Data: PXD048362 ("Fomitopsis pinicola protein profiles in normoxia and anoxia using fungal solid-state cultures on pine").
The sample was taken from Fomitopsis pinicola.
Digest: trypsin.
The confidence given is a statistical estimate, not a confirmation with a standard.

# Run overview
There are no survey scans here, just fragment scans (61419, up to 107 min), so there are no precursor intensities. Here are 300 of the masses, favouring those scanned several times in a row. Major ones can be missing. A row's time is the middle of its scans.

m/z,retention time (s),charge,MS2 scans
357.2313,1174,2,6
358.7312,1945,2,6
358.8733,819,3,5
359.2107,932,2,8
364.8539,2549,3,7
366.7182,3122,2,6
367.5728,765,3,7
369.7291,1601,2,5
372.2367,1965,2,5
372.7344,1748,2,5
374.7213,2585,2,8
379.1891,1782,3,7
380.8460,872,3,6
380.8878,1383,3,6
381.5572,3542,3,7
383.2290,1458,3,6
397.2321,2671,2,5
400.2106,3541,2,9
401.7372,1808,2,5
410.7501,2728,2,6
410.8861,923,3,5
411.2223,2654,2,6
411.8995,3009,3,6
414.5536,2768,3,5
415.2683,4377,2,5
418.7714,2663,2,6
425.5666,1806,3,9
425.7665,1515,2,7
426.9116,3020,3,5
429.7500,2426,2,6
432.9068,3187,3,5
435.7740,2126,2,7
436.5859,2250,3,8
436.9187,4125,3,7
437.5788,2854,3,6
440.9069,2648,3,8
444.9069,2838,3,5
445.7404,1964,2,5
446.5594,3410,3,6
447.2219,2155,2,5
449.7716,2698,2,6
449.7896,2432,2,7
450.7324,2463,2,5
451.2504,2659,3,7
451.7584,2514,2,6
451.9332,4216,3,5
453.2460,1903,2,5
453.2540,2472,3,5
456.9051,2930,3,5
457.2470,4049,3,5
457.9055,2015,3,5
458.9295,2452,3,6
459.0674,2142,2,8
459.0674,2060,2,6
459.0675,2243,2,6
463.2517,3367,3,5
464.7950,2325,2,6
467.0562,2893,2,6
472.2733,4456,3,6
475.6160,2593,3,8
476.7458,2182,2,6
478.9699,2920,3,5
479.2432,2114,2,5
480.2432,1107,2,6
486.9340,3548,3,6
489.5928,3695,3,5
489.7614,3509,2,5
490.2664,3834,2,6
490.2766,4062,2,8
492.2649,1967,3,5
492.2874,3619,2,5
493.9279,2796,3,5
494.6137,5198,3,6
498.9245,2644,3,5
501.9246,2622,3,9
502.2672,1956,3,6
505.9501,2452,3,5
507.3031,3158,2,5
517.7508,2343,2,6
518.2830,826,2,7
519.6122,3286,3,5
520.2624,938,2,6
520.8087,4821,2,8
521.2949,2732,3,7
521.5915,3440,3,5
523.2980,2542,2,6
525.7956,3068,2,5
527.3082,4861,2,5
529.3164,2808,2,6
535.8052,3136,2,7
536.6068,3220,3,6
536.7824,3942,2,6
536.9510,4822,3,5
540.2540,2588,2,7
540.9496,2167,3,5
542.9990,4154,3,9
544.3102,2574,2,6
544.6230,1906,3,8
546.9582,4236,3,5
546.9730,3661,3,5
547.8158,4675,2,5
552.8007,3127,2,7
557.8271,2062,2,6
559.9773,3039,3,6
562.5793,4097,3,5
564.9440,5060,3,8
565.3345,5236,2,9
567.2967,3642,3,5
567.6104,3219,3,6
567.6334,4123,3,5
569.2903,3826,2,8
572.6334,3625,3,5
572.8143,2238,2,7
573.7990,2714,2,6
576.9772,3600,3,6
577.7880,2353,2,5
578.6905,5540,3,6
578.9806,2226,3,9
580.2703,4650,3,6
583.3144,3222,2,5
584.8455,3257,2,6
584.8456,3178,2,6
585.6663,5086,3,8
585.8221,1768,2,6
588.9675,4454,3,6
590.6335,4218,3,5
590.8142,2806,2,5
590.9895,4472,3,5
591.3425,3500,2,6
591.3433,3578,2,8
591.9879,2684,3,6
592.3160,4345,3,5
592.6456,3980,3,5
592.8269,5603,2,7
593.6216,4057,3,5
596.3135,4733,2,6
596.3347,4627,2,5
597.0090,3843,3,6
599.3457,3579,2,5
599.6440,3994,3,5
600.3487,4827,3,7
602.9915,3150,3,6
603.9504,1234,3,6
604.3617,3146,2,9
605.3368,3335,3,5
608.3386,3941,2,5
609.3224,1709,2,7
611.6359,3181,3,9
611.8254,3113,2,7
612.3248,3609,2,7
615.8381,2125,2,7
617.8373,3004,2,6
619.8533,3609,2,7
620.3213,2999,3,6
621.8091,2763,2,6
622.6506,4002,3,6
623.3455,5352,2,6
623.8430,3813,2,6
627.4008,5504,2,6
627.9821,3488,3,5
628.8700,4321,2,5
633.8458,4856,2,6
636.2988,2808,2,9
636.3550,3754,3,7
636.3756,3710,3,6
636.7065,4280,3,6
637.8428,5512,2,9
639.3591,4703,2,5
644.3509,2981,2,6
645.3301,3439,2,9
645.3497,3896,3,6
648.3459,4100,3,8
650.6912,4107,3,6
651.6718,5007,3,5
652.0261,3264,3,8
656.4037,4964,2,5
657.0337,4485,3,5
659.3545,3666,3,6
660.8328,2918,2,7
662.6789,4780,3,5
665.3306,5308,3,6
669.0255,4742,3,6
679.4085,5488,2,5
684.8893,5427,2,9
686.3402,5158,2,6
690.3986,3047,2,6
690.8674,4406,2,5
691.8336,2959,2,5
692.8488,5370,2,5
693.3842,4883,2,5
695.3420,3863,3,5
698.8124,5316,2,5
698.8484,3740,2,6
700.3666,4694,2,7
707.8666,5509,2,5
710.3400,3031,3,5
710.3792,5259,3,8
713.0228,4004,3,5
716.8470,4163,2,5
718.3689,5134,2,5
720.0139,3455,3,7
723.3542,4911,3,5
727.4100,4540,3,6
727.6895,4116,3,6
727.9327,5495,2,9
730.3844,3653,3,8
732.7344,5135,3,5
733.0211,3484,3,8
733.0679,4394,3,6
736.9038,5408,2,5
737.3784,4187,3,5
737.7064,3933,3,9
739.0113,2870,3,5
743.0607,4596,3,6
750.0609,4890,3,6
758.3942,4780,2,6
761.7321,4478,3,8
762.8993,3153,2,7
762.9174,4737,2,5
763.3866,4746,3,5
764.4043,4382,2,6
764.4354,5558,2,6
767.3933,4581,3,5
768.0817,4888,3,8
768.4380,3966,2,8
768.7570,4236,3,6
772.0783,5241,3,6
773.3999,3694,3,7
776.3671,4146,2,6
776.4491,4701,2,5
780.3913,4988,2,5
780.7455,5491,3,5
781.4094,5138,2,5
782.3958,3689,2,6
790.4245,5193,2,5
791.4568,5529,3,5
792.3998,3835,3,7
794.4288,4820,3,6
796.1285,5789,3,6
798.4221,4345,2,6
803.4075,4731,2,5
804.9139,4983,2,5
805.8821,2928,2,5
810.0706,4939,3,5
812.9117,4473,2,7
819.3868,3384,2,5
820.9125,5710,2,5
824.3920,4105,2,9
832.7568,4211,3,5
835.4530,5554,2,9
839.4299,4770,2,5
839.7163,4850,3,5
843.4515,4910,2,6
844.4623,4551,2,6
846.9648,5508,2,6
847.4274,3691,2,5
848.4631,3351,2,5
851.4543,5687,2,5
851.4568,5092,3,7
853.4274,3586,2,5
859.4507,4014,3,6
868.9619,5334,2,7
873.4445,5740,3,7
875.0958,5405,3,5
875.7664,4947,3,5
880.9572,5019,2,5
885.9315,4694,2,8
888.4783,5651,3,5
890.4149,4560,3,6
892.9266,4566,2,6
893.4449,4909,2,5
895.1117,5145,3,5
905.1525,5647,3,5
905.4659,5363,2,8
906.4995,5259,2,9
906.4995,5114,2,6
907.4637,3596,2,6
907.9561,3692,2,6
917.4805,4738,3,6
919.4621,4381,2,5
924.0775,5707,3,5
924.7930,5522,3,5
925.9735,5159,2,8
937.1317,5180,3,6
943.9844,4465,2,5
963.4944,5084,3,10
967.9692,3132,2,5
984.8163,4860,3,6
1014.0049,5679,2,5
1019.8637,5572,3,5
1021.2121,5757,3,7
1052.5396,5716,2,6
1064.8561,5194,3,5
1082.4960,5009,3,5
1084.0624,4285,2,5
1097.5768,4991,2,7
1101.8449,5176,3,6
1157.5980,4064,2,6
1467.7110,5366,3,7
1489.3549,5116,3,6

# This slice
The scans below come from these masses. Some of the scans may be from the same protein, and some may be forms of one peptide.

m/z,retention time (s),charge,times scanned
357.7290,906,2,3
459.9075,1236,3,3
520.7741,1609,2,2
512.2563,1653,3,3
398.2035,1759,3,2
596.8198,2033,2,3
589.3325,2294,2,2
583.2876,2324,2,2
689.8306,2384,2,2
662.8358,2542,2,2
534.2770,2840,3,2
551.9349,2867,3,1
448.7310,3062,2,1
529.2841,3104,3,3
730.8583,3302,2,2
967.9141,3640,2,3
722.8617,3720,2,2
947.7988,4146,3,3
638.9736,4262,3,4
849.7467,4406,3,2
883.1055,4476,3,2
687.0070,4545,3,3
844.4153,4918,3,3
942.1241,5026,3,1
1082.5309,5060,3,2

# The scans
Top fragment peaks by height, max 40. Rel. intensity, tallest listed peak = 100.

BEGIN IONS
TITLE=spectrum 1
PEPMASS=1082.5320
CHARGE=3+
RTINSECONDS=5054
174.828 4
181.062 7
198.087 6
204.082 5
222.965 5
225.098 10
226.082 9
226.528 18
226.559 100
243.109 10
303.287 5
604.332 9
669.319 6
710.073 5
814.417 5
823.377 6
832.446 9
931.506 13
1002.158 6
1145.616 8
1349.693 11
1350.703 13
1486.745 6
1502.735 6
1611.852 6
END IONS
Sequences that fit:
1. QNPGPQWEQLKTDNPYGFDVVVEATGVEK 60%
Fragment matches:
604.332  y6
832.446  y8
931.506  y9
1145.616  y11
1349.693  y13
243.109  b2
814.417  y8-H2O
225.098  b2-H2O
226.082  b2-NH3
1350.703  y13 isotope

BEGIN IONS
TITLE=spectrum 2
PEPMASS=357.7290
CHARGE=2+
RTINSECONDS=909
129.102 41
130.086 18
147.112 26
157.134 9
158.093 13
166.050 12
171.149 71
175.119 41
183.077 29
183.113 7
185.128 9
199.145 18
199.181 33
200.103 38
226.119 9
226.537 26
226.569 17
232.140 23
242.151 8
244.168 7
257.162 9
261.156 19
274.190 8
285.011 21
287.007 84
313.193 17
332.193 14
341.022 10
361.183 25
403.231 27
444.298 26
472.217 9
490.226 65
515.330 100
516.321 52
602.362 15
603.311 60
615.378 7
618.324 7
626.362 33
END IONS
Sequences that fit:
1. VVIAANK 95%
Fragment matches:
147.112  y1
261.156  y2
332.193  y3
403.231  y4
516.321  y5
615.378  y6
199.145  b2
129.102  y1-H2O
130.086  y1-NH3
171.149  a2

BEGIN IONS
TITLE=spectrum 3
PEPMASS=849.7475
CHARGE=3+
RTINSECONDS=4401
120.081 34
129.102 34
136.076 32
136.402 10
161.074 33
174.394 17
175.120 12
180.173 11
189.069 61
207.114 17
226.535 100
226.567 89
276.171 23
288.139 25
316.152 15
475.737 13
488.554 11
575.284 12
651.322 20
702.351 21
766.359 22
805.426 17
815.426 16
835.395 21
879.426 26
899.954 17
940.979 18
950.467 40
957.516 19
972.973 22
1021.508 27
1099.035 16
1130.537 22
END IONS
Sequences that fit:
1. GMVTDVFKLEDYQAALDKM[Oxidation]NSR 99%
Fragment matches:
175.120  y1
651.322  y5
766.359  y6
879.426  y7
950.467  y8
475.737  y8++
1021.508  y9
575.284  y10++
835.395  y14++
972.973  y16++
1130.537  y19++
189.069  b2
288.139  b3
702.351  y6-CH4SO
940.979  y16-CH4SO++
161.074  a2
276.171  int FK
120.081  imm F
136.076  imm Y

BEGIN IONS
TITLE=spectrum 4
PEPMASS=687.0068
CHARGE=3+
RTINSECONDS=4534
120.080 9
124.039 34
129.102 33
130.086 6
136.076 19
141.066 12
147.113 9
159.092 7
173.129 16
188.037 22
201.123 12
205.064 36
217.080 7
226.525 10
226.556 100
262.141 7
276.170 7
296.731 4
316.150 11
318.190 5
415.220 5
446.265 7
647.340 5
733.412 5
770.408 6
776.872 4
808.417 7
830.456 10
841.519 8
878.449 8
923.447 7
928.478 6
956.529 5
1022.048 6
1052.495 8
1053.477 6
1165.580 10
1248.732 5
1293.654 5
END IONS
Sequences that fit:
1. GM[Oxidation]VTDVFKLEDYQAALDK 99%
Fragment matches:
147.113  y1
262.141  y2
446.265  y4
808.417  y7
923.447  y8
1052.495  y9
1165.580  y10
647.340  y11++
770.408  y13++
878.449  y15++
205.064  b2
129.102  y1-H2O
130.086  y1-NH3
141.066  b2-CH4SO
316.150  int VTD
415.220  int VTDV
120.080  imm F
136.076  imm Y

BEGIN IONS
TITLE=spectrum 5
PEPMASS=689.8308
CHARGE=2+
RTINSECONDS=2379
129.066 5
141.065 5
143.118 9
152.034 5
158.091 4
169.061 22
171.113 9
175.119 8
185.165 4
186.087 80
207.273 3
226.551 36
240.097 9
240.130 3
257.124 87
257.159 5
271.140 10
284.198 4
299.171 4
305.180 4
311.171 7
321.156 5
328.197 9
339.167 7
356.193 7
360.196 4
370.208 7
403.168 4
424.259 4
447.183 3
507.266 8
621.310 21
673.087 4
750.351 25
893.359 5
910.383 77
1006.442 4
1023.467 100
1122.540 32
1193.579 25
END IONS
Sequences that fit:
1. GQAVLC[Carbamidomethyl]ENFNAR 99%
Fragment matches:
175.119  y1
360.196  y3
507.266  y4
621.310  y5
750.351  y6
910.383  y7
1023.467  y8
1122.540  y9
1193.579  y10
186.087  b2
257.124  b3
356.193  b4
893.359  y7-NH3
447.183  y7-NH3++
1006.442  y8-NH3
169.061  b2-NH3
240.097  b3-NH3
339.167  b4-NH3
158.091  a2
328.197  a4
143.118  int AV-CO
171.113  int AV
284.198  int AVL
299.171  int QAV
403.168  int LC[Carbamidomethyl]E

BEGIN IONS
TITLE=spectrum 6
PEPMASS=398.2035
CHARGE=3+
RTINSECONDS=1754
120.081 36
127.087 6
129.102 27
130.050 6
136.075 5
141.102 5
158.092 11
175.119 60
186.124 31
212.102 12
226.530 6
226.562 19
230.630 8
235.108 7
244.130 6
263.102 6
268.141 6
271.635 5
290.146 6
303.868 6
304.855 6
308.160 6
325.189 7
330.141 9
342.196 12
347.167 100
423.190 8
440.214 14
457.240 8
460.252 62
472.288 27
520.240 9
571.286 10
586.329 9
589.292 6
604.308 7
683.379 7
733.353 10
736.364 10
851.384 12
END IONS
Sequences that fit:
1. NVKDFELGDR 99%
Fragment matches:
175.119  y1
290.146  y2
347.167  y3
460.252  y4
230.630  y4++
589.292  y5
736.364  y6
851.384  y7
457.240  b4
604.308  b5
733.353  b6
158.092  y1-NH3
330.141  y3-NH3
571.286  y5-H2O
325.189  b3-NH3
440.214  b4-NH3
186.124  a2
235.108  int DF-CO
244.130  int KD
263.102  int DF
520.240  int KDFE
120.081  imm F

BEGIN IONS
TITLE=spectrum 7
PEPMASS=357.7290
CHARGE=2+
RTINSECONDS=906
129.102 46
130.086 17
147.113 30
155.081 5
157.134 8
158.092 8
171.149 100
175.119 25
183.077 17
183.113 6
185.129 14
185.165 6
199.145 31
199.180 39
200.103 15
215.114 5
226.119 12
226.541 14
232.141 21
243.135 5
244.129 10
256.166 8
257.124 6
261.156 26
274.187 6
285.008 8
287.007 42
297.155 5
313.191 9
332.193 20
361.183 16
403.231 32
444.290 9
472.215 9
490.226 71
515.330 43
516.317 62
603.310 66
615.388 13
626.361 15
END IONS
Same precursor as scan 2 and at about the same time. The peaks in common include that scan's b2, y1, y2, y3, y4, y5 and y6.
Sequences that fit:
1. VVIAANK 95%
Fragment matches:
147.113  y1
261.156  y2
332.193  y3
403.231  y4
516.317  y5
615.388  y6
199.145  b2
129.102  y1-H2O
130.086  y1-NH3
244.129  y2-NH3
171.149  a2
256.166  int IAA
257.124  int AAN

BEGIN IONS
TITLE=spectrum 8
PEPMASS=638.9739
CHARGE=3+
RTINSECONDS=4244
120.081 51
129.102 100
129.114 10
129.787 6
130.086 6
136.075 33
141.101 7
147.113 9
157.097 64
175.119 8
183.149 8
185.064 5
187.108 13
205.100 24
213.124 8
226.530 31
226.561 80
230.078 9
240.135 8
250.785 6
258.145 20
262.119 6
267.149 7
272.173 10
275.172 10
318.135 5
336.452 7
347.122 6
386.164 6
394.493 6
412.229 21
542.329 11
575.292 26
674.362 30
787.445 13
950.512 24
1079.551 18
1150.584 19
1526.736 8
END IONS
Sequences that fit:
1. GVTMDGGFAEYIVYHQK 99%
Fragment matches:
147.113  y1
275.172  y2
412.229  y3
575.292  y4
674.362  y5
787.445  y6
950.512  y7
1079.551  y8
1150.584  y9
1526.736  y13
157.097  b2
258.145  b3
130.086  y1-NH3
240.135  b3-H2O
129.102  a2
230.078  int DGG
262.119  int GGF
120.081  imm F
136.075  imm Y

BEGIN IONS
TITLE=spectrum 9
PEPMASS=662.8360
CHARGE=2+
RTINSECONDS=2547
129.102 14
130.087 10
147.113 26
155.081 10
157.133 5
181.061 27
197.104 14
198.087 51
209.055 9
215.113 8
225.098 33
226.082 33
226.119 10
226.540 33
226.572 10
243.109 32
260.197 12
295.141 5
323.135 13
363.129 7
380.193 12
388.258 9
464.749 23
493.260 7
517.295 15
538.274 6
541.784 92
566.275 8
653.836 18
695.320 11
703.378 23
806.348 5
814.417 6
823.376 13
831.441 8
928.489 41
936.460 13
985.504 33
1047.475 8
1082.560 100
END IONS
Sequences that fit:
1. QNPGPQWEQLK 99%
Fragment matches:
147.113  y1
260.197  y2
388.258  y3
517.295  y4
703.378  y5
831.441  y6
928.489  y7
464.749  y7++
985.504  y8
493.260  y8++
1082.560  y9
541.784  y9++
243.109  b2
129.102  y1-H2O
130.087  y1-NH3
814.417  y6-NH3
225.098  b2-H2O
226.082  b2-NH3
323.135  b3-NH3
1047.475  b9-H2O
215.113  a2
653.836  precursor-H2O++
155.081  int PG
226.119  int PQ
380.193  int PGPQ
566.275  int PGPQW

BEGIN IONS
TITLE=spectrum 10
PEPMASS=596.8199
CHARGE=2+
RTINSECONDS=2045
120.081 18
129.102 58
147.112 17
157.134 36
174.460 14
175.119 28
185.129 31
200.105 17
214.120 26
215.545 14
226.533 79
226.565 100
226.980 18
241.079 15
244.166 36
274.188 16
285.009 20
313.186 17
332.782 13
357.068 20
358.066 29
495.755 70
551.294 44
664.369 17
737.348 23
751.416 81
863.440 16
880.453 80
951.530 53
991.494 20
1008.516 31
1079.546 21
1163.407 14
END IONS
Sequences that fit:
1. LAQESINYVR 99%
Fragment matches:
175.119  y1
274.188  y2
551.294  y4
664.369  y5
751.416  y6
880.453  y7
1008.516  y8
1079.546  y9
185.129  b2
313.186  b3
863.440  y7-NH3
991.494  y8-NH3
495.755  y8-H2O++
157.134  a2
200.105  int AQ

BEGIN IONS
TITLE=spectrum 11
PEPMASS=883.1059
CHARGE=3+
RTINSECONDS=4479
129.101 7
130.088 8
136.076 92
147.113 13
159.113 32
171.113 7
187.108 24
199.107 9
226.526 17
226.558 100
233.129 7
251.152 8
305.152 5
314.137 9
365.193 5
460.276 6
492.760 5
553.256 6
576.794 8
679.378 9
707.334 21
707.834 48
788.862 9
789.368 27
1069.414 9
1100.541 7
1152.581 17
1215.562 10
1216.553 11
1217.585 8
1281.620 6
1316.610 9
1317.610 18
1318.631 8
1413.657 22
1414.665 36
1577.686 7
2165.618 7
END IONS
Sequences that fit:
1. IHNLTDEESTLLEPAAC[Carbamidomethyl]AIHGLDK 90%
Fragment matches:
147.113  y1
1152.581  y11
576.794  y11++
1281.620  y12
251.152  b2
365.193  b3
129.101  y1-H2O
130.088  y1-NH3

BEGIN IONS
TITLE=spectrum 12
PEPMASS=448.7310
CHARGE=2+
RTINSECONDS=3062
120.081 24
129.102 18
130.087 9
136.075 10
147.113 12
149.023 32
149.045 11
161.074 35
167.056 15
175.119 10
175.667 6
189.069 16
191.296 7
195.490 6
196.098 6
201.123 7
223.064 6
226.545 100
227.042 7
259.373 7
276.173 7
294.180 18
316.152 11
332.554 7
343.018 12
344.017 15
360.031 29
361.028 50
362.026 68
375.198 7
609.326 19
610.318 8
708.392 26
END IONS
Sequences that fit:
1. GMVTDVFK 99%
Fragment matches:
147.113  y1
294.180  y2
609.326  y5
708.392  y6
189.069  b2
129.102  y1-H2O
130.087  y1-NH3
276.173  y2-H2O
161.074  a2
316.152  int VTD
120.081  imm F

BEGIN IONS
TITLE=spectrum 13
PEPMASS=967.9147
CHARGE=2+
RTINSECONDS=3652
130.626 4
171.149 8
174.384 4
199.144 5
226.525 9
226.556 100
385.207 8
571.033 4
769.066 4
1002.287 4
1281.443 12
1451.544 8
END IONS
Sequences that fit:
1. VVADVGISC[Carbamidomethyl]DNC[Carbamidomethyl]FYC[Carbamidomethyl]R 90%
Fragment matches:
1281.443  y9
1451.544  y11
199.144  b2
385.207  b4
171.149  a2

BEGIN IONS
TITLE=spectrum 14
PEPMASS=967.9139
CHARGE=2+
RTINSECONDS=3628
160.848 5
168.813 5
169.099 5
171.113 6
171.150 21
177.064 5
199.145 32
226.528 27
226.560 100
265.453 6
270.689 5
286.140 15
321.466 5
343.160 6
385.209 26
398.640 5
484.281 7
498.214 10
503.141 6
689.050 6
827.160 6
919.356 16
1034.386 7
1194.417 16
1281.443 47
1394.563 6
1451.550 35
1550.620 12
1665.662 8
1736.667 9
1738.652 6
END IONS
Same precursor as scan 13 and at about the same time. Recurring here: that scan's b2, b4, y9 and y11.
Sequences that fit:
1. VVADVGISC[Carbamidomethyl]DNC[Carbamidomethyl]FYC[Carbamidomethyl]R 99%
Fragment matches:
498.214  y3
919.356  y6
1034.386  y7
1194.417  y8
1281.443  y9
1451.550  y11
1550.620  y12
1665.662  y13
1736.667  y14
199.145  b2
385.209  b4
484.281  b5
171.150  a2
171.113  int VA
286.140  int VAD
343.160  int ADVG

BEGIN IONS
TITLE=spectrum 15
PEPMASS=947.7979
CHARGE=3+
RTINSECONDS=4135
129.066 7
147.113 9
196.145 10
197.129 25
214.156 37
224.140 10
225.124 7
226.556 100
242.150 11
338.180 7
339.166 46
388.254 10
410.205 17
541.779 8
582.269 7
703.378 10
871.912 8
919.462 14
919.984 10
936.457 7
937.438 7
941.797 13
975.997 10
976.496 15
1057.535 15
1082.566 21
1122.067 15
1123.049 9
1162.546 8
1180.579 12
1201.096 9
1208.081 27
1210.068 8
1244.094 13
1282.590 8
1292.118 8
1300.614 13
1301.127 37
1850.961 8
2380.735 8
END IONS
Compared with scan 9, this peptide measures about 1516.71 Da heavier. Shared peaks include scan 9's y1, y3, y5, y9 and y9++.
Sequences that fit:
1. QLNAGDEYIELDRQNPGPQWEQLK 90%
Fragment matches:
147.113  y1
388.254  y3
703.378  y5
1082.566  y9
541.779  y9++
919.462  y15++
975.997  y16++
1057.535  y17++
1122.067  y18++
1208.081  y20++
1300.614  y22++
242.150  b2
1292.118  y22-NH3++
224.140  b2-H2O
225.124  b2-NH3
338.180  b3-H2O
339.166  b3-NH3
410.205  b4-NH3
871.912  b15-NH3++
1282.590  b22-H2O++
214.156  a2
941.797  precursor-H2O+++
129.066  int AG
976.496  y16++ isotope
1301.127  y22++ isotope

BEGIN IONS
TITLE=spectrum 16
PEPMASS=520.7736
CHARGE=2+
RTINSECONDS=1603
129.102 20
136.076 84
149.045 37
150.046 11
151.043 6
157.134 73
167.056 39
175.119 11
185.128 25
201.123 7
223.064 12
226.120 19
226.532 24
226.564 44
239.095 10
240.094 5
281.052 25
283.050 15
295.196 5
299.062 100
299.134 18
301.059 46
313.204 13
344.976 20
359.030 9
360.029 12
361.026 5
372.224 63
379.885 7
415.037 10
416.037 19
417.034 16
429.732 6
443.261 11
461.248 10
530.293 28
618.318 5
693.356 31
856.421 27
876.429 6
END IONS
Sequences that fit:
1. ALYYSAPQK 99%
Fragment matches:
372.224  y3
443.261  y4
530.293  y5
693.356  y6
856.421  y7
185.128  b2
129.102  y1-H2O
876.429  b8-H2O
157.134  a2
136.076  imm Y

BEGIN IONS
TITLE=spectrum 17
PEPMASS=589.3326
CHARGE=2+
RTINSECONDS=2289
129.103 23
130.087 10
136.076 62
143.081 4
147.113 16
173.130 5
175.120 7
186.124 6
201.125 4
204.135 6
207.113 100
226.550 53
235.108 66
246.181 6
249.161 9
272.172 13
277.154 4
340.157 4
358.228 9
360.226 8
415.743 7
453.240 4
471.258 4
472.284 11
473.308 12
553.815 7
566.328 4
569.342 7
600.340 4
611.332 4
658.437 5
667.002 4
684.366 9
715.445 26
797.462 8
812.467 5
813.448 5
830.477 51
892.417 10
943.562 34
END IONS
Sequences that fit:
1. AYLDGGKINVK 99%
Fragment matches:
147.113  y1
246.181  y2
360.226  y3
473.308  y4
658.437  y6
715.445  y7
358.228  y7++
830.477  y8
415.743  y8++
943.562  y9
472.284  y9++
553.815  y10++
235.108  b2
129.103  y1-H2O
130.087  y1-NH3
812.467  y8-H2O
813.448  y8-NH3
207.113  a2
186.124  int GK
249.161  int YL-CO
277.154  int YL
136.076  imm Y

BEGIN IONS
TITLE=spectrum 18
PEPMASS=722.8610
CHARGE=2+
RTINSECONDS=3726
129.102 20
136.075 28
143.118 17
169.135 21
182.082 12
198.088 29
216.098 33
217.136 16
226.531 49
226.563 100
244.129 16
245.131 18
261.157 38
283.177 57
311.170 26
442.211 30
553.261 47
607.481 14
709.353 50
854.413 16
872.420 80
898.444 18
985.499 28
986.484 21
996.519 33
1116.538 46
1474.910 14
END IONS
Sequences that fit:
1. GGTIMIYGVYENK 99%
Fragment matches:
261.157  y2
553.261  y4
709.353  y6
872.420  y7
985.499  y8
1116.538  y9
216.098  b3
129.102  y1-H2O
244.129  y2-NH3
854.413  y7-H2O
198.088  b3-H2O
311.170  b4-H2O
442.211  b5-H2O
217.136  int IM-CO
245.131  int IM
136.075  imm Y

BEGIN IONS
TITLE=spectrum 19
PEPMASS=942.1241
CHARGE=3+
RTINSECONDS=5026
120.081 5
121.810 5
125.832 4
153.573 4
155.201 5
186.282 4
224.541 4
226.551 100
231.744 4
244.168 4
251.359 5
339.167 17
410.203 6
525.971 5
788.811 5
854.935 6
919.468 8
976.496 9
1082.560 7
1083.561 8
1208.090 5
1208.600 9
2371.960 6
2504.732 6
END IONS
Against scan 15, this peptide measures about 17.02 Da lighter. Recurring here: that scan's y9, y15++ and y20++.
Sequences that fit:
1. [Gln->pyro-Glu]-QLNAGDEYIELDRQNPGPQWEQLK 60%
Fragment matches:
1082.560  y9
854.935  y14++
919.468  y15++
1208.090  y20++
339.167  b3
410.203  b4
1083.561  y9 isotope
1208.600  y20++ isotope

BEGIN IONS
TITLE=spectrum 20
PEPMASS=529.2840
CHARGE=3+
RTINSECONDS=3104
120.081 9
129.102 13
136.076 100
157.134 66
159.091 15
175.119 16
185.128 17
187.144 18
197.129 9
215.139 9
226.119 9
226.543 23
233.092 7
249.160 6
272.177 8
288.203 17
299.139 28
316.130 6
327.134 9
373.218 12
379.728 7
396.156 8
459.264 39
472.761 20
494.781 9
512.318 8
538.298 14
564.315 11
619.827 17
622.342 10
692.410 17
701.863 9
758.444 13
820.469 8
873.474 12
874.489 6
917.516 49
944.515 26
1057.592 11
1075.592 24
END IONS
Compared with scan 16, the neutral mass is about 545.30 Da heavier. Shared peaks include that scan's b2. Moved by the same mass: that scan's y3 to 917.516 (y7 here), y5 to 1075.592 (y9 here).
Sequences that fit:
1. ALYYSAPQKFEIR 99%
Fragment matches:
175.119  y1
288.203  y2
564.315  y4
692.410  y5
820.469  y6
917.516  y7
459.264  y7++
494.781  y8++
1075.592  y9
538.298  y9++
619.827  y10++
185.128  b2
157.134  a2
226.119  int PQ
299.139  int YY-CO
327.134  int YY
120.081  imm F
136.076  imm Y

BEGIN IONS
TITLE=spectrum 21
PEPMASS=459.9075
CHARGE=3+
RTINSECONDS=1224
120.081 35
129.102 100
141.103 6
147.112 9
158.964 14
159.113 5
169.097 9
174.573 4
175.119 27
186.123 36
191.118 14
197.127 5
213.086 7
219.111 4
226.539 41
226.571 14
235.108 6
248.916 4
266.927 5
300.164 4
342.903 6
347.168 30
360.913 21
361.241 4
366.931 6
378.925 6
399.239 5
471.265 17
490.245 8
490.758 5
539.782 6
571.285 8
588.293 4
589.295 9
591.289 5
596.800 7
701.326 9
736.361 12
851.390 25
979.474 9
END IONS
Compared with scan 6, this peptide measures about 185.11 Da heavier. Shared peaks include scan 6's y1, y3, y5, y6 and y7.
Sequences that fit:
1. GKNVKDFELGDR 99%
Fragment matches:
175.119  y1
347.168  y3
589.295  y5
736.361  y6
851.390  y7
979.474  y8
490.245  y8++
539.782  y9++
596.800  y10++
186.123  b2
300.164  b3
399.239  b4
571.285  y5-H2O
588.293  y10-NH3++
169.097  b2-NH3
191.118  b4-H2O++
120.081  imm F

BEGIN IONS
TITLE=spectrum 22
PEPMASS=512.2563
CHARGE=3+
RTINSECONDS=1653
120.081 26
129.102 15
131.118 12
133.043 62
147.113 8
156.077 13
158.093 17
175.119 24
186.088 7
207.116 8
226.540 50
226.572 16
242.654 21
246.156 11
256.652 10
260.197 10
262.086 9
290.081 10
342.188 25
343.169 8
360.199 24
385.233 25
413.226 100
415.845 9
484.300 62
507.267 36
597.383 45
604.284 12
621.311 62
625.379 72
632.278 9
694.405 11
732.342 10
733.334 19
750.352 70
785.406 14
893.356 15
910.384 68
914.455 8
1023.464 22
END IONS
Compared with scan 5, the neutral mass is about 156.10 Da heavier. The peaks in common include that scan's y1, y3, y4, y5, y6, y7 and y8. Shifted by that mass: scan 5's b2 to 342.188 (b3 here), b3 to 413.226 (b4 here).
Sequences that fit:
1. RGQAVLC[Carbamidomethyl]ENFNAR 99%
Fragment matches:
175.119  y1
246.156  y2
360.199  y3
507.267  y4
621.311  y5
750.352  y6
910.384  y7
1023.464  y8
342.188  b3
413.226  b4
207.116  b4++
256.652  b5++
625.379  b6
785.406  b7
914.455  b8
158.093  y1-NH3
343.169  y3-NH3
604.284  y5-NH3
732.342  y6-H2O
893.356  y7-NH3
385.233  a4
597.383  a6
186.088  int GQ
262.086  int C[Carbamidomethyl]E-CO
290.081  int C[Carbamidomethyl]E
120.081  imm F
133.043  imm C(cam)

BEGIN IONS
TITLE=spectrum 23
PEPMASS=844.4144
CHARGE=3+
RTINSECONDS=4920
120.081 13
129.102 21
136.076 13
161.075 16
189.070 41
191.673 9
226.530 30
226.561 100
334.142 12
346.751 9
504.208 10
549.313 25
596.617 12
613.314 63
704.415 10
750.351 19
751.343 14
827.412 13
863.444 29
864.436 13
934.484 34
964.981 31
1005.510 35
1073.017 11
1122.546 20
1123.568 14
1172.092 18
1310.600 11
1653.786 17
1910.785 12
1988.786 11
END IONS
Compared with scan 3, this peptide measures about 16.00 Da lighter. Recurring here: that scan's b2. Moved by the same mass, divided by the ion's charge: scan 3's y7 to 863.444, y8 to 934.484, y9 to 1005.510, y14++ to 827.412, y16++ to 964.981.
Sequences that fit:
1. GMVTDVFKLEDYQAALDKMNSR 90%
Fragment matches:
863.444  y7
934.484  y8
1005.510  y9
1653.786  y14
827.412  y14++
964.981  y16++
1122.546  y19++
1172.092  y20++
189.070  b2
504.208  b5
750.351  b7
161.075  a2
120.081  imm F
136.076  imm Y

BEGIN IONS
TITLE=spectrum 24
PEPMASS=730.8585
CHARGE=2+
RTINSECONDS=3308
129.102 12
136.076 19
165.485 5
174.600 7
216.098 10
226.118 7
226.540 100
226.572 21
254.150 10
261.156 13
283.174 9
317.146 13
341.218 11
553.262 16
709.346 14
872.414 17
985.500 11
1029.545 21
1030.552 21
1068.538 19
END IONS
Relative to scan 18, this peptide measures about 16.00 Da heavier. Shared peaks include scan 18's b3, y2, y4, y6, y7 and y8.
Sequences that fit:
1. GGTIM[Oxidation]IYGVYENK 99%
Fragment matches:
261.156  y2
553.262  y4
709.346  y6
872.414  y7
985.500  y8
216.098  b3
129.102  y1-H2O
1068.538  y9-CH4SO
136.076  imm Y

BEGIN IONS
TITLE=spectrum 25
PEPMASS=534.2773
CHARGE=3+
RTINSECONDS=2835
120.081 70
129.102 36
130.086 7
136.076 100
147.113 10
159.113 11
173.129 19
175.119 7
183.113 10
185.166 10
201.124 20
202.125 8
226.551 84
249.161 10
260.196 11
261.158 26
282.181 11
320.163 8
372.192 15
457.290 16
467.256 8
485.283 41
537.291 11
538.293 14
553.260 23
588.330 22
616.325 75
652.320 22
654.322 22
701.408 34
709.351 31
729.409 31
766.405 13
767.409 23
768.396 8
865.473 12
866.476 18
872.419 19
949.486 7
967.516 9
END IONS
Against scan 18, the neutral mass is about 156.10 Da heavier. Shared peaks include scan 18's y2, y4, y6 and y7. Moved by the same mass: that scan's b3 to 372.192 (b4 here).
Sequences that fit:
1. RGGTIMIYGVYENK 99%
Fragment matches:
147.113  y1
261.158  y2
553.260  y4
652.320  y5
709.351  y6
872.419  y7
372.192  b4
485.283  b5
616.325  b6
729.409  b7
949.486  b9
129.102  y1-H2O
130.086  y1-NH3
457.290  a5
588.330  a6
701.408  a7
320.163  int YGV
136.076  imm Y

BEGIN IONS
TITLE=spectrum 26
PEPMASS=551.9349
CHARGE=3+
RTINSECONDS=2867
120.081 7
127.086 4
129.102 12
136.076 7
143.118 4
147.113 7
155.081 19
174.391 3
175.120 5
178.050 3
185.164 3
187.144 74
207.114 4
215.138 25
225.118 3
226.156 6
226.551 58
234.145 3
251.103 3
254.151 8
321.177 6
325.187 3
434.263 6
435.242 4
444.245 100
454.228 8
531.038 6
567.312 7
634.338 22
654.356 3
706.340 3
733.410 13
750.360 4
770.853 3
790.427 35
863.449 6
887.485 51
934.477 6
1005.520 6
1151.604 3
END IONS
Compared with scan 23, the neutral mass is about 877.44 Da lighter. The peaks in common include that scan's y7, y8 and y9.
Sequences that fit:
1. LEDYQAALDKMNSR 90%
Fragment matches:
175.120  y1
750.360  y6
863.449  y7
934.477  y8
1005.520  y9
706.340  y12++
770.853  y13++
215.138  a2
136.076  imm Y
Probably mixed in: TLPGVAELSSK (2+, m/z 551.31): y1 147.113, y2 234.145, y3 321.177, y4 434.263, y7 733.410, y9 887.485

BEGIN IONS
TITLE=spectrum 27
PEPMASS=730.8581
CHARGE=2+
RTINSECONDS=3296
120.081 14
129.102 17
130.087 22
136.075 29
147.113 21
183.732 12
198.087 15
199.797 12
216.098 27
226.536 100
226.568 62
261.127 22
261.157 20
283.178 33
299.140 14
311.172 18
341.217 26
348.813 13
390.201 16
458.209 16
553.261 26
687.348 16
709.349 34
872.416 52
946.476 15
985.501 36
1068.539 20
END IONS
The same precursor as scan 24 and at about the same time. The peaks in common include scan 24's b3, y2, y4, y6, y7 and y8.
Sequences that fit:
1. GGTIM[Oxidation]IYGVYENK 99%
Fragment matches:
147.113  y1
261.157  y2
390.201  y3
553.261  y4
709.349  y6
872.416  y7
985.501  y8
216.098  b3
129.102  y1-H2O
130.087  y1-NH3
1068.539  y9-CH4SO
198.087  b3-H2O
311.172  b4-H2O
458.209  b5-H2O
261.127  int IM[Oxidation]
136.075  imm Y

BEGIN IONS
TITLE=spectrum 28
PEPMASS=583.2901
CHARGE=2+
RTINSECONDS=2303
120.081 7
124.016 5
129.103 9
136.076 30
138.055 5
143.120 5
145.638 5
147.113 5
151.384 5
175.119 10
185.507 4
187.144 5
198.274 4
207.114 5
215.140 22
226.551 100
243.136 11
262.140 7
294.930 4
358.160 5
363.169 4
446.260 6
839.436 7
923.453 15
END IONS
Against scan 4, this peptide measures about 893.43 Da lighter. Shared peaks include that scan's y1, y2, y4 and y8.
Sequences that fit:
1. LEDYQAALDK 99%
Fragment matches:
147.113  y1
262.140  y2
446.260  y4
923.453  y8
243.136  b2
358.160  b3
129.103  y1-H2O
215.140  a2
363.169  int YQA
136.076  imm Y

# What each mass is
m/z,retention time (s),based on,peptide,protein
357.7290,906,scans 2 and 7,VVIAANK,GroES-like protein (S8DWD0)
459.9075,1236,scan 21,GKNVKDFELGDR,GroES-like protein (S8DWD0)
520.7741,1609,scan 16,ALYYSAPQK,GroES-like protein (S8DWD0)
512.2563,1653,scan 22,RGQAVLC[Carbamidomethyl]ENFNAR,GroES-like protein (S8DWD0)
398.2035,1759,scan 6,NVKDFELGDR,GroES-like protein (S8DWD0)
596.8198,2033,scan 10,LAQESINYVR,GroES-like protein (S8DWD0)
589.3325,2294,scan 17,AYLDGGKINVK,GroES-like protein (S8DWD0)
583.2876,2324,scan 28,LEDYQAALDK,GroES-like protein (S8DWD0)
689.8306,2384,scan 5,GQAVLC[Carbamidomethyl]ENFNAR,GroES-like protein (S8DWD0)
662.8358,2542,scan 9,QNPGPQWEQLK,GroES-like protein (S8DWD0)
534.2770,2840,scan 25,RGGTIMIYGVYENK,GroES-like protein (S8DWD0)
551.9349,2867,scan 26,LEDYQAALDKMNSR,GroES-like protein (S8DWD0)
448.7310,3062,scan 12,GMVTDVFK,GroES-like protein (S8DWD0)
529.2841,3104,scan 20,ALYYSAPQKFEIR,GroES-like protein (S8DWD0)
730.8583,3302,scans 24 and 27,GGTIM[Oxidation]IYGVYENK,GroES-like protein (S8DWD0)
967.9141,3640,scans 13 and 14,VVADVGISC[Carbamidomethyl]DNC[Carbamidomethyl]FYC[Carbamidomethyl]R,GroES-like protein (S8DWD0)
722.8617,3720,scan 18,GGTIMIYGVYENK,GroES-like protein (S8DWD0)
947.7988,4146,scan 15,QLNAGDEYIELDRQNPGPQWEQLK,GroES-like protein (S8DWD0)
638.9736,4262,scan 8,GVTMDGGFAEYIVYHQK,GroES-like protein (S8DWD0)
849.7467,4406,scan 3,GMVTDVFKLEDYQAALDKM[Oxidation]NSR,GroES-like protein (S8DWD0)
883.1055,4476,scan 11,IHNLTDEESTLLEPAAC[Carbamidomethyl]AIHGLDK,GroES-like protein (S8DWD0)
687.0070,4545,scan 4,GM[Oxidation]VTDVFKLEDYQAALDK,GroES-like protein (S8DWD0)
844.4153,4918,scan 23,GMVTDVFKLEDYQAALDKMNSR,GroES-like protein (S8DWD0)
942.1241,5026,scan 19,[Gln->pyro-Glu]-QLNAGDEYIELDRQNPGPQWEQLK (uncertain),"GroES-like protein (S8DWD0), if the peptide is right"
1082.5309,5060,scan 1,QNPGPQWEQLKTDNPYGFDVVVEATGVEK (uncertain),"GroES-like protein (S8DWD0), if the peptide is right"

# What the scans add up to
- Scans 2, 3, 4, 5, 6, 7, 8, 9, 10, 11, 12, 13, 14, 15, 16, 17, 18, 20, 21, 22, 23, 24, 25, 26, 27 and 28: 21 peptides of GroES-like protein (FOMPIDRAFT_1025045, S8DWD0, Fomitopsis schrenkii). These scans cover residues 8-20, 73-130, 135-158, 191-197, 206-229, 248-271 and 303-335 of its 344 residues. Scans 1 and 19 may belong here too.